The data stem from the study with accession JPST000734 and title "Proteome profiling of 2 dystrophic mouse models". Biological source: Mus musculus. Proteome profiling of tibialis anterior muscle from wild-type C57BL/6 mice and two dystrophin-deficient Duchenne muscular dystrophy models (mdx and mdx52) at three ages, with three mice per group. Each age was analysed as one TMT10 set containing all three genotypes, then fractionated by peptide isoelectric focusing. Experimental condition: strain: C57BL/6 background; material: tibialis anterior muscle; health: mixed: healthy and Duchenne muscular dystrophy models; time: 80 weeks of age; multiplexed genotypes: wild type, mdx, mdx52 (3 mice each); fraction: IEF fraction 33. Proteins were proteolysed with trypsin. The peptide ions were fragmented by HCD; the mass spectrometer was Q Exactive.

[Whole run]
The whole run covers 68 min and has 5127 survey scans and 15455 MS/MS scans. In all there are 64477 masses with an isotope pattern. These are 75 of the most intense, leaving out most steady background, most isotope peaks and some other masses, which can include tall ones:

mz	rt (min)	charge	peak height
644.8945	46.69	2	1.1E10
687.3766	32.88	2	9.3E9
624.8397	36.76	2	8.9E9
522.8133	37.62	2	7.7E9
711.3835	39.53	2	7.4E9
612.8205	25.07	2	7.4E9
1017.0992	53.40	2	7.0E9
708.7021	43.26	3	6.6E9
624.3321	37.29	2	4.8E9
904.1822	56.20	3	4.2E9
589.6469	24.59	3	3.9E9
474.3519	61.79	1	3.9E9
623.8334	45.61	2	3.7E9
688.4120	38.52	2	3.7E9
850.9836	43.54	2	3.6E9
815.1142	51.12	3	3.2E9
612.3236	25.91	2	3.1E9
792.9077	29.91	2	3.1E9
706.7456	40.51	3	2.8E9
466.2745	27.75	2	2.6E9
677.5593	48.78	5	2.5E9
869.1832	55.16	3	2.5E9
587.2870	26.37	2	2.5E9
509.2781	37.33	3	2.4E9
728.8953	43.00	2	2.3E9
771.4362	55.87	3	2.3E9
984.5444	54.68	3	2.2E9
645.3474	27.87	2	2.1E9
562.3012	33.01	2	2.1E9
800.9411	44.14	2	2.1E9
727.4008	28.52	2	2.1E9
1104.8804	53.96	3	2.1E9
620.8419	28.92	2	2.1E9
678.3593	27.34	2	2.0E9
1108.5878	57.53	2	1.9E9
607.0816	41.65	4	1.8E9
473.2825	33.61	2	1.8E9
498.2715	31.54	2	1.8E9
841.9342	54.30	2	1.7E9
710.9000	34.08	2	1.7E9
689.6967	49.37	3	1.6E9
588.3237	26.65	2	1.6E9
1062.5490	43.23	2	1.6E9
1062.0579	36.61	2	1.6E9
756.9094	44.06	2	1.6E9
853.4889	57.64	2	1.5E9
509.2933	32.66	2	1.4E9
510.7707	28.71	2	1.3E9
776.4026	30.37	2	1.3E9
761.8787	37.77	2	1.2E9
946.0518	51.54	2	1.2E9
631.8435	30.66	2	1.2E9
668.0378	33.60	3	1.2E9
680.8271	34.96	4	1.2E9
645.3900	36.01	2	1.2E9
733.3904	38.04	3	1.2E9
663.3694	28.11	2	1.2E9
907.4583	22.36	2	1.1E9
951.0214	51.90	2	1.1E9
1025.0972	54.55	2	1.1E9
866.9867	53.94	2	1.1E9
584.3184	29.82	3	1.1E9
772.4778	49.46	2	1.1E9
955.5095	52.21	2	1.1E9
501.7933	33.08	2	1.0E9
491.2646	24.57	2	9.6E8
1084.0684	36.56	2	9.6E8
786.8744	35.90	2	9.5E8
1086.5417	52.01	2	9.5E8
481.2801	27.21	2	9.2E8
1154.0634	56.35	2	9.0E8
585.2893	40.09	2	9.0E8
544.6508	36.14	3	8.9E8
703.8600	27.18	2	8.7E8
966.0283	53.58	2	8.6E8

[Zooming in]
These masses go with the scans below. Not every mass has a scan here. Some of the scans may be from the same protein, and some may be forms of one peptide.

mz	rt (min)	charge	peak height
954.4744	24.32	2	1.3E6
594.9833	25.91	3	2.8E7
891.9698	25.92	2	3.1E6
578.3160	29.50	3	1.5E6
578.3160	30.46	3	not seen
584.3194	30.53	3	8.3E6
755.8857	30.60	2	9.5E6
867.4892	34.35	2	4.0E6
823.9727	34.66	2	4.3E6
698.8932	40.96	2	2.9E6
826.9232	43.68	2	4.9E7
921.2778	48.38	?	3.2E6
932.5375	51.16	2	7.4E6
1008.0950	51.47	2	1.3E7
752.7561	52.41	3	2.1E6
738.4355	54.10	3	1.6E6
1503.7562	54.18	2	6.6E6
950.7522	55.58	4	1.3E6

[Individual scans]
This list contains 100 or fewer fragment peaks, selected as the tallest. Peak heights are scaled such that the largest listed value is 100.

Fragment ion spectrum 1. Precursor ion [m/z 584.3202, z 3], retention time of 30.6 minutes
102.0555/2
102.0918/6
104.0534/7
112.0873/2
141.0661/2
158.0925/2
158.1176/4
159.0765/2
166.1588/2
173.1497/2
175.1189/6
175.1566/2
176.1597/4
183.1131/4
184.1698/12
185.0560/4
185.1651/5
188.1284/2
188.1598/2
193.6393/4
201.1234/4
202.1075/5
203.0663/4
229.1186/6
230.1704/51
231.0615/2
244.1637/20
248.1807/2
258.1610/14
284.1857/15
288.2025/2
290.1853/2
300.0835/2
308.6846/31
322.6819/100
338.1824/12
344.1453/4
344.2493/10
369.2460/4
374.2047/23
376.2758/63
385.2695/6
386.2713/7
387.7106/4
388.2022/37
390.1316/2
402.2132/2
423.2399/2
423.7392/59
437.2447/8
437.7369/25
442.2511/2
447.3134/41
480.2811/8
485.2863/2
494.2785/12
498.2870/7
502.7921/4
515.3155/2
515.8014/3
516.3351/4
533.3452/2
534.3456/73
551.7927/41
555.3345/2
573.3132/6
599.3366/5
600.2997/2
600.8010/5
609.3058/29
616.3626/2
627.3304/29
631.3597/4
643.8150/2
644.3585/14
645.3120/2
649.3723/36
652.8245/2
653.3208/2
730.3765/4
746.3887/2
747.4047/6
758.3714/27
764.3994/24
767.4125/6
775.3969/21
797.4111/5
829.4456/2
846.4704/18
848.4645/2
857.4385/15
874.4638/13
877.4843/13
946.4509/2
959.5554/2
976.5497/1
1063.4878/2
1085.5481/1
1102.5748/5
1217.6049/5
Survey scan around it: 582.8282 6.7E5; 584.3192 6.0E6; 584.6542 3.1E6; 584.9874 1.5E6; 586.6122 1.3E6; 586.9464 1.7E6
Peak identities:
* 376.2758 = y1
* 447.3134 = y2
* 534.3456 = y3
* 649.3723 = y4
* 764.3994 = y5
* 877.4843 = y6
* 976.5497 = y7
* 386.2713 = b1
* 193.6393 = b1++
* 515.3155 = b2
* 258.1610 = b2++
* 644.3585 = b3
* 322.6819 = b3++
* 775.3969 = b4
* 388.2022 = b4++
* 874.4638 = b5
* 437.7369 = b5++
* 494.2785 = b6++
* 1102.5748 = b7
* 551.7927 = b7++
* 1217.6049 = b8
* 609.3058 = b8++
* 652.8245 = b9++
* 516.3351 = y3-H2O
* 631.3597 = y4-H2O
* 746.3887 = y5-H2O
* 498.2870 = b2-NH3
* 627.3304 = b3-NH3
* 758.3714 = b4-NH3
* 857.4385 = b5-NH3
* 1085.5481 = b7-NH3
* 600.2997 = b8-H2O++
* 643.8150 = b9-H2O++
* 616.3626 = a3
* 747.4047 = a4
* 846.4704 = a5
* 141.0661 = int SA-H2O
* 159.0765 = int SA
* 185.0560 = int DS-H2O
* 201.1234 = int LD-CO
* 203.0663 = int DS
* 229.1186 = int LD
* 231.0615 = int DD
* 344.1453 = int LDD
* 390.1316 = int EEM
* 102.0555 = imm E
* 104.0534 = imm M
* 112.0873 = imm R-NH3
* 230.1704 = cleaved tag
* 653.3208 = b9++ iso1
Best candidate: [TMT6plex]-REEMVLDDSAK[TMT6plex] [99%]

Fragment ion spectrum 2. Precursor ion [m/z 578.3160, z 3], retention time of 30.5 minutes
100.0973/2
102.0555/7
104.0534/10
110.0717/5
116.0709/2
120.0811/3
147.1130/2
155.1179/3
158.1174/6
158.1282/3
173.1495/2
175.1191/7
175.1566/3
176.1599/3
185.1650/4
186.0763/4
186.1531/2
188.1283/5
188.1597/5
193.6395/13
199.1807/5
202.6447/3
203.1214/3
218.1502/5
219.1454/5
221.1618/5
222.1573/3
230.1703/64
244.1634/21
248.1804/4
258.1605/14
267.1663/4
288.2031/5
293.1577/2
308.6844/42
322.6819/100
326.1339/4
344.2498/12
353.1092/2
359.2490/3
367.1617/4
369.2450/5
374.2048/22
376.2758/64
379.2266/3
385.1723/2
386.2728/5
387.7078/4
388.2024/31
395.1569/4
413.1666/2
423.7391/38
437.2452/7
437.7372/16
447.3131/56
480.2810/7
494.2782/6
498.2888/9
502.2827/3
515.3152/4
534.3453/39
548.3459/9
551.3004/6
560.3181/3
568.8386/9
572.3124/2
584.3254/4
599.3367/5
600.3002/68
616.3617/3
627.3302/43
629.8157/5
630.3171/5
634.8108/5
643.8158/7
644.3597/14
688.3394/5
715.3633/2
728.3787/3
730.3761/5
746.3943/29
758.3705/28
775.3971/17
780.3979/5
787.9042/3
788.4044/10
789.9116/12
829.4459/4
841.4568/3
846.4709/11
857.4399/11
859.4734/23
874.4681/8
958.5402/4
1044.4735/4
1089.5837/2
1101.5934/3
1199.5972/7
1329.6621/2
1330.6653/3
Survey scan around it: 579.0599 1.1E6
Peak identities:
* 376.2758 = y1
* 447.3131 = y2
* 534.3453 = y3
* 746.3943 = y5
* 859.4734 = y6
* 958.5402 = y7
* 1089.5837 = y8
* 386.2728 = b1
* 193.6395 = b1++
* 515.3152 = b2
* 258.1605 = b2++
* 644.3597 = b3
* 322.6819 = b3++
* 775.3971 = b4
* 388.2024 = b4++
* 874.4681 = b5
* 437.7372 = b5++
* 494.2782 = b6++
* 1199.5972 = b8
* 600.3002 = b8++
* 643.8158 = b9++
* 359.2490 = y1-NH3
* 728.3787 = y5-H2O
* 841.4568 = y6-H2O
* 1329.6621 = y10-H2O
* 498.2888 = b2-NH3
* 627.3302 = b3-NH3
* 758.3705 = b4-NH3
* 857.4399 = b5-NH3
* 634.8108 = b9-H2O++
* 616.3617 = a3
* 846.4709 = a5
* 572.3124 = p-H2O+++
* 326.1339 = int LD[Dehydrated]D
* 413.1666 = int LD[Dehydrated]DS
* 102.0555 = imm E
* 104.0534 = imm M
* 230.1703 = cleaved tag
* 1330.6653 = y10-H2O iso1
Best candidate: [TMT6plex]-REEMVLD[Dehydrated]DSAK[TMT6plex] [45%]; else [TMT6plex]-REEMVLDD[Dehydrated]SAK[TMT6plex] [45%]

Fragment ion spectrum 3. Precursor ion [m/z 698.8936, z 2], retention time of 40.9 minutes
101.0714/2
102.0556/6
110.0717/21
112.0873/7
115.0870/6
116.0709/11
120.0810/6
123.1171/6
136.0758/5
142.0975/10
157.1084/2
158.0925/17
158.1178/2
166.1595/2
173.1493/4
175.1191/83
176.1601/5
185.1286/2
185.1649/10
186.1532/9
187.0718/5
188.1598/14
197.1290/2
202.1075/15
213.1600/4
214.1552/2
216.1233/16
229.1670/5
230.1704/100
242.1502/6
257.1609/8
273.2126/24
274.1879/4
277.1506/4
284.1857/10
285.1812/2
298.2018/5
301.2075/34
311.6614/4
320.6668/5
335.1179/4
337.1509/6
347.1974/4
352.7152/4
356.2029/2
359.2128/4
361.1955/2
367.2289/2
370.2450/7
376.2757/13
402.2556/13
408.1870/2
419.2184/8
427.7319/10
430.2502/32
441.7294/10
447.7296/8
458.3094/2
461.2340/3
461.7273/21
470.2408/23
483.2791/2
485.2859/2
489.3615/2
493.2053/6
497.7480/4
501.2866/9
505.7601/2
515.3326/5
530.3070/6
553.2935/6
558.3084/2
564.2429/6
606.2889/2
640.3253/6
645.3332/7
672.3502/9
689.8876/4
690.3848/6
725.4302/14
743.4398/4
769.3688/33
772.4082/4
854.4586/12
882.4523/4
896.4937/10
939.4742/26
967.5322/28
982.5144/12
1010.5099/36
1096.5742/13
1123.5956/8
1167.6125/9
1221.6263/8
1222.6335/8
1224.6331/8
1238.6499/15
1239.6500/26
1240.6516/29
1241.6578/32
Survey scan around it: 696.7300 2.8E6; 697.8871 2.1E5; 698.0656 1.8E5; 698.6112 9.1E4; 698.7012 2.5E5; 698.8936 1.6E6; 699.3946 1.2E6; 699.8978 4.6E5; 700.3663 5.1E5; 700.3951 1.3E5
Peak identities:
* 175.1191 = y1
* 274.1879 = y2
* 458.3094 = y4
* 515.3326 = y5
* 896.4937 = y9
* 967.5322 = y10
* 1096.5742 = y11
* 301.2075 = b1
* 430.2502 = b2
* 501.2866 = b3
* 558.3084 = b4
* 769.3688 = b6
* 882.4523 = b7
* 939.4742 = b8
* 1010.5099 = b9
* 1123.5956 = b10
* 157.1084 = y1-H2O
* 158.0925 = y1-NH3
* 257.1609 = y2-NH3
* 370.2450 = y3-NH3
* 725.4302 = y7-NH3
* 483.2791 = b3-H2O
* 273.2126 = a1
* 402.2556 = a2
* 854.4586 = a7
* 982.5144 = a9
* 689.8876 = p-H2O++
* 690.3848 = p-NH3++
* 242.1502 = int LGA
* 102.0556 = imm E
* 112.0873 = imm R-NH3
* 230.1704 = cleaved tag
Best candidate: [TMT6plex]-AEAGD[Dehydrated]NLGALVR [90%]

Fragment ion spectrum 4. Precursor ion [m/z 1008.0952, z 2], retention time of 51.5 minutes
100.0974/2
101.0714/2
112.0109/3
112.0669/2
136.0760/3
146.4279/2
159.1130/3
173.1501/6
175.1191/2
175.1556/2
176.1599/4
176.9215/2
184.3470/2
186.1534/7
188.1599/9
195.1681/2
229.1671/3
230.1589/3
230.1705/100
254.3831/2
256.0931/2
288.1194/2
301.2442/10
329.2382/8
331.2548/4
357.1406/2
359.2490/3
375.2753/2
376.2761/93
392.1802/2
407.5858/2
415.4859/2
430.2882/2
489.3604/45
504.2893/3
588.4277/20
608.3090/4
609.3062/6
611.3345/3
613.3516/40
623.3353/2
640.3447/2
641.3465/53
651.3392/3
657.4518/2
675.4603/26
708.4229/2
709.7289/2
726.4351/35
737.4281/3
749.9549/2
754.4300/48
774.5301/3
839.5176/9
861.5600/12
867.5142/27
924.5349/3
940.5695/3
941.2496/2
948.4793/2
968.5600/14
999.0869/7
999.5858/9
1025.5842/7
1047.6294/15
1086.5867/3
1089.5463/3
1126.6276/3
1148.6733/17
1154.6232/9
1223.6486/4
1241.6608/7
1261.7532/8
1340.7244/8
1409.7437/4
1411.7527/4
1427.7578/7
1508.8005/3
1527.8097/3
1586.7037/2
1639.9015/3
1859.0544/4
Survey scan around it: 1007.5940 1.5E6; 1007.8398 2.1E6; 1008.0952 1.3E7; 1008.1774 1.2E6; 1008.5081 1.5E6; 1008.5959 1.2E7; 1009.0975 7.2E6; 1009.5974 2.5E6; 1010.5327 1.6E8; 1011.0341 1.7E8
Peak identities:
* 376.2761 = y1
* 489.3604 = y2
* 588.4277 = y3
* 675.4603 = y4
* 774.5301 = y5
* 861.5600 = y6
* 1047.6294 = y8
* 1148.6733 = y9
* 1261.7532 = y10
* 329.2382 = b1
* 641.3465 = b4
* 754.4300 = b5
* 867.5142 = b6
* 968.5600 = b7
* 1025.5842 = b8
* 1154.6232 = b9
* 1241.6608 = b10
* 1340.7244 = b11
* 1427.7578 = b12
* 1639.9015 = b14
* 359.2490 = y1-NH3
* 657.4518 = y4-H2O
* 623.3353 = b4-H2O
* 1223.6486 = b10-H2O
* 1409.7437 = b12-H2O
* 301.2442 = a1
* 613.3516 = a4
* 726.4351 = a5
* 839.5176 = a6
* 940.5695 = a7
* 1126.6276 = a9
* 999.0869 = p-H2O++
* 999.5858 = p-NH3++
* 288.1194 = int TGE
* 101.0714 = imm Q
* 230.1705 = cleaved tag
Best candidate: [TMT6plex]-VD[Dehydrated]QSILTGESVSVIK[TMT6plex] [70%]; else [TMT6plex]-VDQS[Dehydrated]ILTGESVSVIK[TMT6plex] [20%]

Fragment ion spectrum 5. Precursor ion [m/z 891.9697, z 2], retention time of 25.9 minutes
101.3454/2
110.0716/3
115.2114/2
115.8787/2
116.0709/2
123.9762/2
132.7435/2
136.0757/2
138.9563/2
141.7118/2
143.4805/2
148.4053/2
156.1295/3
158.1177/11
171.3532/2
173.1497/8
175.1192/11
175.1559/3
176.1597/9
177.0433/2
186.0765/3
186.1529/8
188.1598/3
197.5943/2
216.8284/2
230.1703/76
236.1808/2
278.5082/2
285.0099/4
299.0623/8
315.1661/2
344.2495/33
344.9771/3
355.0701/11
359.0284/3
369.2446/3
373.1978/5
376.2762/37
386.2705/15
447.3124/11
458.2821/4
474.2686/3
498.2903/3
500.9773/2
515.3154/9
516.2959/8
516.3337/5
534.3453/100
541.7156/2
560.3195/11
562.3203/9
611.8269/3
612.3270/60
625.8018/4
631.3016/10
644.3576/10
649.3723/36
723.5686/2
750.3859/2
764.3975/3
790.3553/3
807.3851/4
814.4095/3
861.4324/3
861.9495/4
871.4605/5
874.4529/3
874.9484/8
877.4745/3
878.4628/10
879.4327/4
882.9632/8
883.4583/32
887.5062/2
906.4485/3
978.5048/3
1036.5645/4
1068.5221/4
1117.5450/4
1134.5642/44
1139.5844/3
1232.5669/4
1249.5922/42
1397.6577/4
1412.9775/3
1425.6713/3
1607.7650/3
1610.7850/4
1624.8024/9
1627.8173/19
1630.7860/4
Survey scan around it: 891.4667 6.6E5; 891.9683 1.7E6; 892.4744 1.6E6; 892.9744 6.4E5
Compared with scan 1, this peptide measures about 31.99 Da heavier. The peaks in common include scan 1's b2, b3, y1, y2, y3, y4, y5 and y6. Shifted by that mass: scan 1's b4 to 807.3851, b5 to 906.4485, b7 to 1134.5642, b8 to 1249.5922.
Peak identities:
* 376.2762 = y1
* 447.3124 = y2
* 534.3453 = y3
* 649.3723 = y4
* 764.3975 = y5
* 877.4745 = y6
* 1139.5844 = y8
* 1397.6577 = y10
* 386.2705 = b1
* 515.3154 = b2
* 644.3576 = b3
* 807.3851 = b4
* 906.4485 = b5
* 1134.5642 = b7
* 1249.5922 = b8
* 516.3337 = y3-H2O
* 498.2903 = b2-NH3
* 790.3553 = b4-NH3
* 1117.5450 = b7-NH3
* 1232.5669 = b8-NH3
* 878.4628 = a5
* 882.9632 = p-H2O++
* 883.4583 = p-NH3++
* 230.1703 = cleaved tag
Best candidate: [TMT6plex]-REEM[Dioxidation]VLDDSAK[TMT6plex] [90%]

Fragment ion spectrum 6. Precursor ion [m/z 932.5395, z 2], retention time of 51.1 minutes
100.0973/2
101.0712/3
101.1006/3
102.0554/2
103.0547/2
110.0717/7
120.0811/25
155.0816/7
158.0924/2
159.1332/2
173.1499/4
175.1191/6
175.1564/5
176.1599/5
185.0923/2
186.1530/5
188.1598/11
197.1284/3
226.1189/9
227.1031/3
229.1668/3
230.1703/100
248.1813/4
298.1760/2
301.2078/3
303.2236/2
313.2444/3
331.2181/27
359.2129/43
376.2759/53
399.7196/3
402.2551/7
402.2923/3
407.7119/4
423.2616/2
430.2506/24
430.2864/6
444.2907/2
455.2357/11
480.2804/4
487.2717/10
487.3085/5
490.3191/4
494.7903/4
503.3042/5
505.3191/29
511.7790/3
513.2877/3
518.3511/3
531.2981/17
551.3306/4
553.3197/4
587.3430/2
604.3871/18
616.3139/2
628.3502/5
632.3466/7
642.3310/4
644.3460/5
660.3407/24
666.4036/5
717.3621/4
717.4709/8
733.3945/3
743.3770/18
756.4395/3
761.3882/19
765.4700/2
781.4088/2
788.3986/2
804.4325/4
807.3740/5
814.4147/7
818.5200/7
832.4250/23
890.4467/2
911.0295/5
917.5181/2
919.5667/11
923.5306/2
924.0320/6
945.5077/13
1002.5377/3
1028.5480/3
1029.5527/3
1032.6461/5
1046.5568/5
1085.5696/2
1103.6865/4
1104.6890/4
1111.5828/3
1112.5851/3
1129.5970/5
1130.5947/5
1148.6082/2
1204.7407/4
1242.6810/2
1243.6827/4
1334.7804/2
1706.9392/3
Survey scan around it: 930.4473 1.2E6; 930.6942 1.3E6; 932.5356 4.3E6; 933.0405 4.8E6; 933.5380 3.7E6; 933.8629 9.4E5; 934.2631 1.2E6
Peak identities:
* 376.2759 = y1
* 505.3191 = y2
* 604.3871 = y3
* 717.4709 = y4
* 818.5200 = y5
* 919.5667 = y6
* 1032.6461 = y7
* 1103.6865 = y8
* 1204.7407 = y9
* 359.2129 = b1
* 430.2506 = b2
* 531.2981 = b3
* 660.3407 = b4
* 761.3882 = b5
* 832.4250 = b6
* 945.5077 = b7
* 1046.5568 = b8
* 487.3085 = y2-H2O
* 513.2877 = b3-H2O
* 642.3310 = b4-H2O
* 743.3770 = b5-H2O
* 814.4147 = b6-H2O
* 1028.5480 = b8-H2O
* 1129.5970 = b9-H2O
* 1242.6810 = b10-H2O
* 331.2181 = a1
* 402.2551 = a2
* 503.3042 = a3
* 632.3466 = a4
* 733.3945 = a5
* 804.4325 = a6
* 917.5181 = a7
* 923.5306 = p-H2O++
* 924.0320 = p-NH3++
* 102.0554 = imm E
* 230.1703 = cleaved tag
* 1029.5527 = b8-H2O iso1
* 1104.6890 = y8 iso1
* 1130.5947 = b9-H2O iso1
* 1243.6827 = b10-H2O iso1
Best candidate: [TMT6plex]-EATETALTTLVEK[TMT6plex] [99%]

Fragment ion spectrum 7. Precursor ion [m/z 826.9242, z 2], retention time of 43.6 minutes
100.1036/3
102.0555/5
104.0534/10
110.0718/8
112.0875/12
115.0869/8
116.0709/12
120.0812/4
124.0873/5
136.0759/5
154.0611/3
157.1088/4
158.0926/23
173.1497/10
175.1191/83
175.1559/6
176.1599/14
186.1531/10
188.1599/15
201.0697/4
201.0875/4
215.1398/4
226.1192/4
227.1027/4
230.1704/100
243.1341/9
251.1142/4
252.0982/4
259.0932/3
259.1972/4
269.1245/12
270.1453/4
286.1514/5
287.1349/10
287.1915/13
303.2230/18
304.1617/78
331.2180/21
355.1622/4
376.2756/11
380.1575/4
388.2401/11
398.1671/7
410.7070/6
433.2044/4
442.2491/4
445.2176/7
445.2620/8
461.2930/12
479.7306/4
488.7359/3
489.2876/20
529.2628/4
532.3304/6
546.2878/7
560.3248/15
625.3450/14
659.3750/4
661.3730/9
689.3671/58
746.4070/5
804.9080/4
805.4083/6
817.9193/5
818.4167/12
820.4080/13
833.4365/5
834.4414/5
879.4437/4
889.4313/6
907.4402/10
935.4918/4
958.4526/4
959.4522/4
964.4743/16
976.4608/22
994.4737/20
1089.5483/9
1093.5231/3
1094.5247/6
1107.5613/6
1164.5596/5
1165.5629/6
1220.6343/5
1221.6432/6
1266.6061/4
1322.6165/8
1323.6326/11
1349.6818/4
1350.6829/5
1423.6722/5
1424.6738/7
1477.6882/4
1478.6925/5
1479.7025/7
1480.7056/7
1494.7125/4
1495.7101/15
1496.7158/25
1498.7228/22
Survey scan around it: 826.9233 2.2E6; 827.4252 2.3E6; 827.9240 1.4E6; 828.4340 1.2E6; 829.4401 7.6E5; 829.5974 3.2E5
Peak identities:
* 175.1191 = y1
* 304.1617 = y2
* 433.2044 = y3
* 546.2878 = y4
* 659.3750 = y5
* 746.4070 = y6
* 833.4365 = y7
* 964.4743 = y8
* 1093.5231 = y9
* 1164.5596 = y10
* 1322.6165 = y12
* 331.2180 = b1
* 388.2401 = b2
* 489.2876 = b3
* 560.3248 = b4
* 689.3671 = b5
* 820.4080 = b6
* 907.4402 = b7
* 994.4737 = b8
* 1107.5613 = b9
* 1220.6343 = b10
* 1349.6818 = b11
* 157.1088 = y1-H2O
* 158.0926 = y1-NH3
* 286.1514 = y2-H2O
* 287.1349 = y2-NH3
* 529.2628 = y4-NH3
* 889.4313 = b7-H2O
* 976.4608 = b8-H2O
* 1089.5483 = b9-H2O
* 303.2230 = a1
* 461.2930 = a3
* 532.3304 = a4
* 661.3730 = a5
* 879.4437 = a7
* 817.9193 = p-H2O++
* 818.4167 = p-NH3++
* 201.0875 = int AE
* 215.1398 = int LE-CO
* 243.1341 = int LE
* 259.0932 = int EE
* 102.0555 = imm E
* 104.0534 = imm M
* 112.0875 = imm R-NH3
* 230.1704 = cleaved tag
* 834.4414 = y7 iso1
* 1165.5629 = y10 iso1
* 1221.6432 = b10 iso1
* 1350.6829 = b11 iso1
Best candidate: [TMT6plex]-TGTAEMSSILEER [99%]

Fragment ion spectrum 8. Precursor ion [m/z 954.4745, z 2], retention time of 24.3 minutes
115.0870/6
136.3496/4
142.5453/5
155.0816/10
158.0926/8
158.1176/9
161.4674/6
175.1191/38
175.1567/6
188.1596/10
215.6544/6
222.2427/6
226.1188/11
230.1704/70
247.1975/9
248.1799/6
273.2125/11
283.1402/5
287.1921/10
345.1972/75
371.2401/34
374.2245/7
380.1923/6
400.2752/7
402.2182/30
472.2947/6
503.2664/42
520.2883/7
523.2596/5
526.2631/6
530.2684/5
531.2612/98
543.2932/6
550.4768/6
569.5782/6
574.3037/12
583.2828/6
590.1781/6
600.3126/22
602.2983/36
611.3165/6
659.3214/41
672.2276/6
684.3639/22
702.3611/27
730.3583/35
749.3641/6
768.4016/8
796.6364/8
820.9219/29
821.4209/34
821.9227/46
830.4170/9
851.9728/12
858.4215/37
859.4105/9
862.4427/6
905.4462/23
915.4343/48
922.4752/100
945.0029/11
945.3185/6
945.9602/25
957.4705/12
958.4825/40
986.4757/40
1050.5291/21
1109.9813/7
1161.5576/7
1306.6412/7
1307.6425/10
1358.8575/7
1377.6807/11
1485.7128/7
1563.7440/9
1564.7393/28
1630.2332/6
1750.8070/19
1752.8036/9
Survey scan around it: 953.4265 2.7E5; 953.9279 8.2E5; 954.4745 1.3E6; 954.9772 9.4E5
Peak identities:
* 175.1191 = y1
* 543.2932 = y5
* 600.3126 = y6
* 768.4016 = y8
* 922.4752 = y10
* 1050.5291 = y12
* 1306.6412 = y15
* 1377.6807 = y16
* 1563.7440 = y18
* 345.1972 = b1
* 402.2182 = b2
* 531.2612 = b3
* 602.2983 = b4
* 659.3214 = b5
* 730.3583 = b6
* 858.4215 = b7
* 915.4343 = b8
* 986.4757 = b9
* 158.0926 = y1-NH3
* 526.2631 = y5-NH3
* 583.2828 = y6-NH3
* 905.4462 = y10-NH3
* 1161.5576 = y13-NH3
* 374.2245 = a2
* 503.2664 = a3
* 574.3037 = a4
* 702.3611 = a6
* 830.4170 = a7
* 958.4825 = a9
* 945.9602 = p-NH3++
* 155.0816 = int PG
* 226.1188 = int GAP
* 283.1402 = int GAPG
* 380.1923 = int PGPAG
* 230.1704 = cleaved tag
* 1307.6425 = y15 iso1
Best candidate: [TMT6plex]-DGEAGAQGAPGPAGPAGE[Methyl]R [85%]; else another sequence or form [15%]

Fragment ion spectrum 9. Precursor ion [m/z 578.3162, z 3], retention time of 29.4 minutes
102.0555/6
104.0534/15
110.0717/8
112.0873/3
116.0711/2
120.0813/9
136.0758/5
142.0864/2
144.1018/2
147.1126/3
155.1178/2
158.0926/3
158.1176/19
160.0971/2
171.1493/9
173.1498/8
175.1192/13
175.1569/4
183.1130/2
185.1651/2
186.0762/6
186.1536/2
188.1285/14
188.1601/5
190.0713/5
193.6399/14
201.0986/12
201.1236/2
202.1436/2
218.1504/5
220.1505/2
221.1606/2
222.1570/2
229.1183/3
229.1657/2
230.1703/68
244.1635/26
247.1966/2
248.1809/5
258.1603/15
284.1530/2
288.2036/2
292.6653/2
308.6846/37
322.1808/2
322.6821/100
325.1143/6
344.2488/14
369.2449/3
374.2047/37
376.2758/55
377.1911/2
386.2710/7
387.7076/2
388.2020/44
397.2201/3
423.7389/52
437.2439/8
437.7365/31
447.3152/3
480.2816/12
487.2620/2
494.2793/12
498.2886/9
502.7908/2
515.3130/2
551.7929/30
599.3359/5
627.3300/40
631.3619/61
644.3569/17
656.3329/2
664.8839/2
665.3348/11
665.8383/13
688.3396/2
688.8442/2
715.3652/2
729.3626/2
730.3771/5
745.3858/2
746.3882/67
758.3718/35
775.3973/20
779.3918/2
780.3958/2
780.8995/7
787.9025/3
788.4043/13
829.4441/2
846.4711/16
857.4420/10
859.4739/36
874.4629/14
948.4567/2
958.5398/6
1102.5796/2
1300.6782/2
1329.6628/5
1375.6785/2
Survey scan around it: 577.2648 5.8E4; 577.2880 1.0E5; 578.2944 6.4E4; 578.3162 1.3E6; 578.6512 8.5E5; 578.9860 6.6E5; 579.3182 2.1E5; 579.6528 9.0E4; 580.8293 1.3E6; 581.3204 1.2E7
Compared with scan 1, this peptide measures about 18.01 Da lighter. The peaks in common include that scan's b4++, b5, b5++, b6++, b7, b7++, y1 and y2. Shifted by that mass: that scan's y4 to 631.3619, y5 to 746.3882, y6 to 859.4739, y7 to 958.5398.
Peak identities:
* 376.2758 = y1
* 447.3152 = y2
* 631.3619 = y4
* 746.3882 = y5
* 859.4739 = y6
* 958.5398 = y7
* 386.2710 = b1
* 193.6399 = b1++
* 515.3130 = b2
* 258.1603 = b2++
* 644.3569 = b3
* 322.6821 = b3++
* 775.3973 = b4
* 388.2020 = b4++
* 874.4629 = b5
* 437.7365 = b5++
* 494.2793 = b6++
* 1102.5796 = b7
* 551.7929 = b7++
* 729.3626 = y5-NH3
* 1329.6628 = y10-H2O
* 665.3348 = y10-H2O++
* 498.2886 = b2-NH3
* 627.3300 = b3-NH3
* 758.3718 = b4-NH3
* 857.4420 = b5-NH3
* 846.4711 = a5
* 201.1236 = int LD-CO
* 229.1183 = int LD
* 102.0555 = imm E
* 104.0534 = imm M
* 112.0873 = imm R-NH3
* 230.1703 = cleaved tag
* 665.8383 = y10-H2O++ iso1
Best candidate: [TMT6plex]-REEMVLDD[Dehydrated]SAK[TMT6plex] [70%]; else [TMT6plex]-REEMVLDDS[Dehydrated]AK[TMT6plex] [20%]

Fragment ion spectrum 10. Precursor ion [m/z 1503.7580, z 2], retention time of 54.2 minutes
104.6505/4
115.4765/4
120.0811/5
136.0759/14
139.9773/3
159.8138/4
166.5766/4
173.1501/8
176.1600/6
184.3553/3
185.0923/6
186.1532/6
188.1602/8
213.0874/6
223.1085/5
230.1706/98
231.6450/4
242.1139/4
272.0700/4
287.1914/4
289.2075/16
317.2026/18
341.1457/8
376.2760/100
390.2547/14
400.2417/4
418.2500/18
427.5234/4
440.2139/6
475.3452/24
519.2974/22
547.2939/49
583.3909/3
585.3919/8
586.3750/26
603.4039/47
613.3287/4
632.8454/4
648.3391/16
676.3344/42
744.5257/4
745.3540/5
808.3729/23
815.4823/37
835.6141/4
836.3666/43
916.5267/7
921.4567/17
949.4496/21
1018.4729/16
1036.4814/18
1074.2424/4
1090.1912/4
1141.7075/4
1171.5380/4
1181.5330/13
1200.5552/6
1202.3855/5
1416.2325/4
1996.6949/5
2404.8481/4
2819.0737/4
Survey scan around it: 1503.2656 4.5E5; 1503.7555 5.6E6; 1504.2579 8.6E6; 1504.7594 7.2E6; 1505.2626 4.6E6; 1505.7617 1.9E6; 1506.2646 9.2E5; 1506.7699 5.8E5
Peak identities:
* 376.2760 = y1
* 475.3452 = y2
* 603.4039 = y3
* 815.4823 = y5
* 916.5267 = y6
* 317.2026 = b1
* 418.2500 = b2
* 547.2939 = b3
* 676.3344 = b4
* 836.3666 = b5
* 949.4496 = b6
* 1036.4814 = b7
* 585.3919 = y3-H2O
* 586.3750 = y3-NH3
* 400.2417 = b2-H2O
* 1018.4729 = b7-H2O
* 1181.5330 = b8-H2O
* 289.2075 = a1
* 390.2547 = a2
* 519.2974 = a3
* 648.3391 = a4
* 808.3729 = a5
* 921.4567 = a6
* 185.0923 = int PD-CO
* 213.0874 = int PD
* 341.1457 = int PDQ
* 440.2139 = int PDQV
* 120.0811 = imm F
* 136.0759 = imm Y
* 230.1706 = cleaved tag
Best candidate: [TMT6plex]-STEEC[Carbamidomethyl]LSYFGVSETTGLTPDQVK[TMT6plex] [99%]

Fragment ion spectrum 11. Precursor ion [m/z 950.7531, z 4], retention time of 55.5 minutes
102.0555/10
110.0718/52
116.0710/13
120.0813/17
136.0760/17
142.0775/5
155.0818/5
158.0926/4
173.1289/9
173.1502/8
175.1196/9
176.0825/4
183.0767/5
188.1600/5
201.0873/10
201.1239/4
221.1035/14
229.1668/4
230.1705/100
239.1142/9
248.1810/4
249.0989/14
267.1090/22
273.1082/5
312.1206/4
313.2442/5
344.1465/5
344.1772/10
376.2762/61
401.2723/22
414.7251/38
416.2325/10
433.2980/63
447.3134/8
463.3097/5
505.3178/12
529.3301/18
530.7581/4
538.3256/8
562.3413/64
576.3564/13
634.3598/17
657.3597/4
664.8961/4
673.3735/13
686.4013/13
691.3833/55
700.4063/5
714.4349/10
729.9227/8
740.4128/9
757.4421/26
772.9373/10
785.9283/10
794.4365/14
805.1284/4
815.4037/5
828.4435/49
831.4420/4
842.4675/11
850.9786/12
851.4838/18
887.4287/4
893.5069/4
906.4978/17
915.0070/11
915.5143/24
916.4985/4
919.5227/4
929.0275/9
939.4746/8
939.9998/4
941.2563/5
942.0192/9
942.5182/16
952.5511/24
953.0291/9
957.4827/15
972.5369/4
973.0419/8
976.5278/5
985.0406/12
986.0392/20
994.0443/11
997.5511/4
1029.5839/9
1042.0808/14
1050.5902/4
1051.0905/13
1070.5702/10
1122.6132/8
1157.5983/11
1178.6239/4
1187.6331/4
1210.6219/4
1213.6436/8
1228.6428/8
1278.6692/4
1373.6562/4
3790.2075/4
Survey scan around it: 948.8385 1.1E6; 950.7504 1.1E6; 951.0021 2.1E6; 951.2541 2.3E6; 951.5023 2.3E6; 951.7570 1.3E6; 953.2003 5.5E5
Peak identities:
* 376.2762 = y1
* 433.2980 = y2
* 562.3413 = y3
* 691.3833 = y4
* 828.4435 = y5
* 414.7251 = y5++
* 957.4827 = y6
* 1070.5702 = y7
* 1157.5983 = y8
* 1228.6428 = y9
* 714.4349 = b4
* 664.8961 = b7++
* 673.3735 = y4-H2O
* 939.4746 = y6-H2O
* 1210.6219 = y9-H2O
* 1213.6436 = b17-NH3++
* 102.0555 = imm E
* 110.0718 = imm H
* 230.1705 = cleaved tag
Best candidate: [TMT6plex]-KQVEQEK[TMT6plex]C[Carbamidomethyl]ELQAALEEAEASLEHEEGK[TMT6plex] [90%]

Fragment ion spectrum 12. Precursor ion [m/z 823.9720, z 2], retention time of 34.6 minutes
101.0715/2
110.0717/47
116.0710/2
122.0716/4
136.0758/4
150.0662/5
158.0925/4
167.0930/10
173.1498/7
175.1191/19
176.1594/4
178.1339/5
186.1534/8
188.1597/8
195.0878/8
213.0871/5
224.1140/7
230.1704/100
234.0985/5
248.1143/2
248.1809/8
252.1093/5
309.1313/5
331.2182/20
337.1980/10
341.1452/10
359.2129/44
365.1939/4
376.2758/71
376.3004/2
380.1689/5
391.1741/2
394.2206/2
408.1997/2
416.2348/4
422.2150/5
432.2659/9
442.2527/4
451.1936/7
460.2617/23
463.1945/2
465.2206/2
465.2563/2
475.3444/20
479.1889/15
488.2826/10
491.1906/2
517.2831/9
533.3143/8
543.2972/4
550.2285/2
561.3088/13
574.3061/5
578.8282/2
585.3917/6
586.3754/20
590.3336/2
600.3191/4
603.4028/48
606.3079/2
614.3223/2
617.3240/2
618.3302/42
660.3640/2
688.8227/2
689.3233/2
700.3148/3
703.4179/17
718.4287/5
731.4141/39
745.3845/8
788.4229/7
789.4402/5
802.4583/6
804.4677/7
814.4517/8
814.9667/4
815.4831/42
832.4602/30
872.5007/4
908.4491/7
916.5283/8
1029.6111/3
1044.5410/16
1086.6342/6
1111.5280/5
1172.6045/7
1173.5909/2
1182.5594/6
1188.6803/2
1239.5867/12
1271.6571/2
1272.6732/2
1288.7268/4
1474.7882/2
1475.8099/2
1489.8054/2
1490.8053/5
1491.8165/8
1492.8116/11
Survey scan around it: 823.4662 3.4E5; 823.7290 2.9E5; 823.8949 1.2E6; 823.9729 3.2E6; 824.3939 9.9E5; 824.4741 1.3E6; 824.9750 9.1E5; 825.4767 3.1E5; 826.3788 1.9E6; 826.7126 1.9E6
Compared with scan 10, the neutral mass is about 1359.57 Da lighter. The peaks in common include that scan's y1, y2, y3, y5 and y6.
Peak identities:
* 376.2758 = y1
* 475.3444 = y2
* 603.4028 = y3
* 718.4287 = y4
* 815.4831 = y5
* 916.5283 = y6
* 1029.6111 = y7
* 1086.6342 = y8
* 1288.7268 = y10
* 359.2129 = b1
* 460.2617 = b2
* 561.3088 = b3
* 618.3302 = b4
* 731.4141 = b5
* 832.4602 = b6
* 1044.5410 = b8
* 1172.6045 = b9
* 1271.6571 = b10
* 585.3917 = y3-H2O
* 586.3754 = y3-NH3
* 442.2527 = b2-H2O
* 543.2972 = b3-H2O
* 600.3191 = b4-H2O
* 814.4517 = b6-H2O
* 331.2182 = a1
* 432.2659 = a2
* 533.3143 = a3
* 590.3336 = a4
* 703.4179 = a5
* 804.4677 = a6
* 814.9667 = p-H2O++
* 213.0871 = int PD
* 341.1452 = int PDQ
* 101.0715 = imm Q
* 230.1704 = cleaved tag
Best candidate: [TMT6plex]-ETTGLTPDQVK[TMT6plex] [99%]

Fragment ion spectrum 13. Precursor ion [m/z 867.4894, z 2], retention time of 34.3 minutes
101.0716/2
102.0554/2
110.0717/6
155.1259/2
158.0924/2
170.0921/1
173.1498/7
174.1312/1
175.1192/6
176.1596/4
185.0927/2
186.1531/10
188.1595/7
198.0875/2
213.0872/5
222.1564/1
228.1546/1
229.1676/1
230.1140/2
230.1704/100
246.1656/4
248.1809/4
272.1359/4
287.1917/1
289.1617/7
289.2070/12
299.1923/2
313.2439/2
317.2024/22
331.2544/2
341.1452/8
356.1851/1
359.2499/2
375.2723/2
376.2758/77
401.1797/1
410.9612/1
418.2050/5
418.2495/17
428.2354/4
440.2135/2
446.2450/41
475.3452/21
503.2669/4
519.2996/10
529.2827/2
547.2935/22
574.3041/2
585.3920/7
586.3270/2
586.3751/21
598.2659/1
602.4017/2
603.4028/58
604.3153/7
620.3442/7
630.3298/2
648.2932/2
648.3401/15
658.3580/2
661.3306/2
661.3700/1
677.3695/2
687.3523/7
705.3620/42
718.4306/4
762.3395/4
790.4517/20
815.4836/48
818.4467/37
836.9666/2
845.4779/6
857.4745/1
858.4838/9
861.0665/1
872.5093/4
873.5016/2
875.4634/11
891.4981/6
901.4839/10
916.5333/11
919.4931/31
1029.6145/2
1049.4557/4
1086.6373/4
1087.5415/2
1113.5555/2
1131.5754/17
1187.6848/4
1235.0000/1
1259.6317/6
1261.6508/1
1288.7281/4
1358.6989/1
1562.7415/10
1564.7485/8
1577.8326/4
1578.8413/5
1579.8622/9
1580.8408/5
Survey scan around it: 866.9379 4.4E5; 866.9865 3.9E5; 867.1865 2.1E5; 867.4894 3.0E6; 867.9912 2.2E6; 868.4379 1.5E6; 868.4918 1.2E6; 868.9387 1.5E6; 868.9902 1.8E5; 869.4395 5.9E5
Against scan 12, the neutral mass is about 87.03 Da heavier. Shared peaks include scan 12's y2, y3, y4, y5, y6, y7, y8 and y10. Moved by the same mass: that scan's b1 to 446.2450 (b2 here), b2 to 547.2935 (b3 here), b3 to 648.3401 (b4 here), b4 to 705.3620 (b5 here), b5 to 818.4467 (b6 here).
Peak identities:
* 376.2758 = y1
* 475.3452 = y2
* 603.4028 = y3
* 718.4306 = y4
* 815.4836 = y5
* 916.5333 = y6
* 1029.6145 = y7
* 1086.6373 = y8
* 1187.6848 = y9
* 1288.7281 = y10
* 317.2024 = b1
* 446.2450 = b2
* 547.2935 = b3
* 648.3401 = b4
* 705.3620 = b5
* 818.4467 = b6
* 919.4931 = b7
* 1131.5754 = b9
* 1259.6317 = b10
* 1358.6989 = b11
* 359.2499 = y1-NH3
* 585.3920 = y3-H2O
* 586.3751 = y3-NH3
* 428.2354 = b2-H2O
* 529.2827 = b3-H2O
* 630.3298 = b4-H2O
* 687.3523 = b5-H2O
* 901.4839 = b7-H2O
* 1113.5555 = b9-H2O
* 289.2070 = a1
* 418.2495 = a2
* 519.2996 = a3
* 620.3442 = a4
* 677.3695 = a5
* 790.4517 = a6
* 891.4981 = a7
* 858.4838 = p-H2O++
* 185.0927 = int PD-CO
* 213.0872 = int PD
* 341.1452 = int PDQ
* 440.2135 = int PDQV
* 101.0716 = imm Q
* 102.0554 = imm E
* 230.1704 = cleaved tag
Best candidate: [TMT6plex]-SETTGLTPDQVK[TMT6plex] [99%]

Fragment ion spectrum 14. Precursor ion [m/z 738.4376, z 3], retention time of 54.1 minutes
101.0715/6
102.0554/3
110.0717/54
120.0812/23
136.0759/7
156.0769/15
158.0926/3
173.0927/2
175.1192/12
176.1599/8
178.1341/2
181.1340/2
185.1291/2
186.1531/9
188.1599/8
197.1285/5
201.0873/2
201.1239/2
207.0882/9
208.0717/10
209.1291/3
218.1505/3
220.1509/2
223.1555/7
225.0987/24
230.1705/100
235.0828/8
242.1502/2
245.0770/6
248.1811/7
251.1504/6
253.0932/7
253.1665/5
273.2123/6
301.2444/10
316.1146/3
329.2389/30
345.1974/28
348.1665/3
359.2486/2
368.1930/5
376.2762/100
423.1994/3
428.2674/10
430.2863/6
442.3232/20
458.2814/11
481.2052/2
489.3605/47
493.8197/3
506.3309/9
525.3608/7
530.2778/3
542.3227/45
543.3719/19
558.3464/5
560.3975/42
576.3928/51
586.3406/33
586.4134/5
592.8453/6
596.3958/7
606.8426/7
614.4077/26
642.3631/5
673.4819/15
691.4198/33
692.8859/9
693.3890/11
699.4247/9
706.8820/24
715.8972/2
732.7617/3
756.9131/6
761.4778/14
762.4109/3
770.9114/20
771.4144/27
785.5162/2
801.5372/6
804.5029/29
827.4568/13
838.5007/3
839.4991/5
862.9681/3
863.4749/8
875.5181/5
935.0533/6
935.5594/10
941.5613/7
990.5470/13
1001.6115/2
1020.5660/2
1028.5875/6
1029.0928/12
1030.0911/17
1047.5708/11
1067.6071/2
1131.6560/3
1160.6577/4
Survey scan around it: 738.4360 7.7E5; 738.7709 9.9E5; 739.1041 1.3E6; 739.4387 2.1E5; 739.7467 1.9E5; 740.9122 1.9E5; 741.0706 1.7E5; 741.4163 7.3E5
Peak identities:
* 376.2762 = y1
* 489.3605 = y2
* 560.3975 = y3
* 673.4819 = y4
* 801.5372 = y5
* 1001.6115 = y7
* 935.0533 = y14++
* 345.1974 = b1
* 458.2814 = b2
* 586.3406 = b3
* 699.4247 = b4
* 428.2674 = b5++
* 542.3227 = b7++
* 606.8426 = b8++
* 642.3631 = b9++
* 706.8820 = b10++
* 770.9114 = b11++
* 827.4568 = b12++
* 862.9681 = b13++
* 359.2486 = y1-NH3
* 543.3719 = y3-NH3
* 838.5007 = b5-NH3
* 430.2863 = a2
* 558.3464 = a3
* 732.7617 = p-NH3+++
* 316.1146 = int DEA
* 101.0715 = imm Q
* 102.0554 = imm E
* 230.1705 = cleaved tag
* 771.4144 = b11++ iso1
* 935.5594 = y14++ iso1
Best candidate: [TMT6plex]-DLQLRLDEAEQLALK[TMT6plex] [99%]

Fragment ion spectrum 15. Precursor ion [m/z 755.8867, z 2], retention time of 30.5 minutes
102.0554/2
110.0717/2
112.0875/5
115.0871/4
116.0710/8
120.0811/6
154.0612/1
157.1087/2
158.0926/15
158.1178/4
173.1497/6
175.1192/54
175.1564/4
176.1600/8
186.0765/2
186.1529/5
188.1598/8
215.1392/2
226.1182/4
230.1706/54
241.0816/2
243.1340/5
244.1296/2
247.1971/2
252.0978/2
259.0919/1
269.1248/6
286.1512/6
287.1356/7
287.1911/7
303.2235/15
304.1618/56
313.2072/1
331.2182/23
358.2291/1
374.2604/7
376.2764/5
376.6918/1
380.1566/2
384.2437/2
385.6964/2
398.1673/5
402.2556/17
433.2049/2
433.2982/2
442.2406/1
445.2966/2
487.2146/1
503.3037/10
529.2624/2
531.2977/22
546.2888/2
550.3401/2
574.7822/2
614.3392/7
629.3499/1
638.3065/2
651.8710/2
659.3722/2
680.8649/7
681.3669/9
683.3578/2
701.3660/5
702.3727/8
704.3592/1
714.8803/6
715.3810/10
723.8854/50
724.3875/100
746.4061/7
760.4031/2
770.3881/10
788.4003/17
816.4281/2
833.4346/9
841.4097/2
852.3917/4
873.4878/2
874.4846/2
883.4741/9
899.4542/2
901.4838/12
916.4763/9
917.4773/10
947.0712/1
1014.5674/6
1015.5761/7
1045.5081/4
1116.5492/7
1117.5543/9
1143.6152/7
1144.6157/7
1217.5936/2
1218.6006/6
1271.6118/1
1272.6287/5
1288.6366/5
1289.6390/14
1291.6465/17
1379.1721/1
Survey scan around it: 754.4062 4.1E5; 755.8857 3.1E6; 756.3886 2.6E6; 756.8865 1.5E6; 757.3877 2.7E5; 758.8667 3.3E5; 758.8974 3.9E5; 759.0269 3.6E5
Against scan 7, the neutral mass is about 142.08 Da lighter. Recurring here: scan 7's b1, y1, y2, y3, y4, y5, y6 and y7. Moved by the same mass: that scan's b8 to 852.3917 (b6 here).
Peak identities:
* 175.1192 = y1
* 304.1618 = y2
* 433.2049 = y3
* 546.2888 = y4
* 659.3722 = y5
* 746.4061 = y6
* 833.4346 = y7
* 331.2182 = b1
* 402.2556 = b2
* 531.2977 = b3
* 852.3917 = b6
* 157.1087 = y1-H2O
* 158.0926 = y1-NH3
* 286.1512 = y2-H2O
* 287.1356 = y2-NH3
* 529.2624 = y4-NH3
* 916.4763 = y8-CH4SO
* 1116.5492 = y10-CH4SO
* 384.2437 = b2-H2O
* 614.3392 = b4-CH4SO
* 701.3660 = b5-CH4SO
* 788.4003 = b6-CH4SO
* 901.4838 = b7-CH4SO
* 1014.5674 = b8-CH4SO
* 1143.6152 = b9-CH4SO
* 303.2235 = a1
* 374.2604 = a2
* 503.3037 = a3
* 723.8854 = p-CH4SO++
* 102.0554 = imm E
* 112.0875 = imm R-NH3
* 230.1706 = cleaved tag
* 917.4773 = y8-CH4SO iso1
* 1015.5761 = b8-CH4SO iso1
* 1117.5543 = y10-CH4SO iso1
* 1144.6157 = b9-CH4SO iso1
Best candidate: [TMT6plex]-TAEM[Oxidation]SSILEER [99%]

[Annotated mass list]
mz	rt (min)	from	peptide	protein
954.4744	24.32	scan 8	[TMT6plex]-DGEAGAQGAPGPAGPAGE[Methyl]R	Col1a1
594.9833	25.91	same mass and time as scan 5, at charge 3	[TMT6plex]-REEM[Dioxidation]VLDDSAK[TMT6plex]	Atp2a1
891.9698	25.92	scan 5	[TMT6plex]-REEM[Dioxidation]VLDDSAK[TMT6plex]	Atp2a1
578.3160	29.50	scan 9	[TMT6plex]-REEMVLDD[Dehydrated]SAK[TMT6plex] (site uncertain)	Atp2a1
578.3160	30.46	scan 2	[TMT6plex]-REEMVLD[Dehydrated]DSAK[TMT6plex] (site uncertain)	Atp2a1
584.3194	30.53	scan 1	[TMT6plex]-REEMVLDDSAK[TMT6plex]	Atp2a1
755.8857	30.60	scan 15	[TMT6plex]-TAEM[Oxidation]SSILEER	Atp5f1a
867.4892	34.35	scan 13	[TMT6plex]-SETTGLTPDQVK[TMT6plex]	Atp2a1
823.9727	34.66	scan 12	[TMT6plex]-ETTGLTPDQVK[TMT6plex]	Atp2a1
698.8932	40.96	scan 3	[TMT6plex]-AEAGD[Dehydrated]NLGALVR	Tufm
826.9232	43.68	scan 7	[TMT6plex]-TGTAEMSSILEER	Atp5f1a
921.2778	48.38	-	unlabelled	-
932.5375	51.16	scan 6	[TMT6plex]-EATETALTTLVEK[TMT6plex]	Atp2a1
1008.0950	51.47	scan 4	[TMT6plex]-VD[Dehydrated]QSILTGESVSVIK[TMT6plex] (site uncertain)	Atp2a1 (or a close relative)
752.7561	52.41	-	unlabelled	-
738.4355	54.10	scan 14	[TMT6plex]-DLQLRLDEAEQLALK[TMT6plex]	Myh2
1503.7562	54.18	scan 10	[TMT6plex]-STEEC[Carbamidomethyl]LSYFGVSETTGLTPDQVK[TMT6plex]	Atp2a1
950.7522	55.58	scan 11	[TMT6plex]-KQVEQEK[TMT6plex]C[Carbamidomethyl]ELQAALEEAEASLEHEEGK[TMT6plex]	Myh2 (or a close relative)

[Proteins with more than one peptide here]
- Scans 1, 2, 4, 5, 6, 9, 10, 12 and 13: 6 peptides of Sarcoplasmic/endoplasmic reticulum calcium ATPase 1 (Atp2a1, Q8R429). These scans cover residues 8-30, 175-189, 439-451 and 573-583 of its 994 residues. 1 of the peptides could also come from a close relative.
- Scans 7 and 15: 2 peptides of ATP synthase F(1) complex subunit alpha, mitochondrial (Atp5f1a, Q03265). These scans cover residues 46-58 of its 553 residues.
- Scans 11 and 14: 2 peptides of Myosin-2 (Myh2, G3UW82). These scans cover residues 1538-1564 and 1799-1813 of its 1942 residues. 1 of the peptides could also come from a close relative.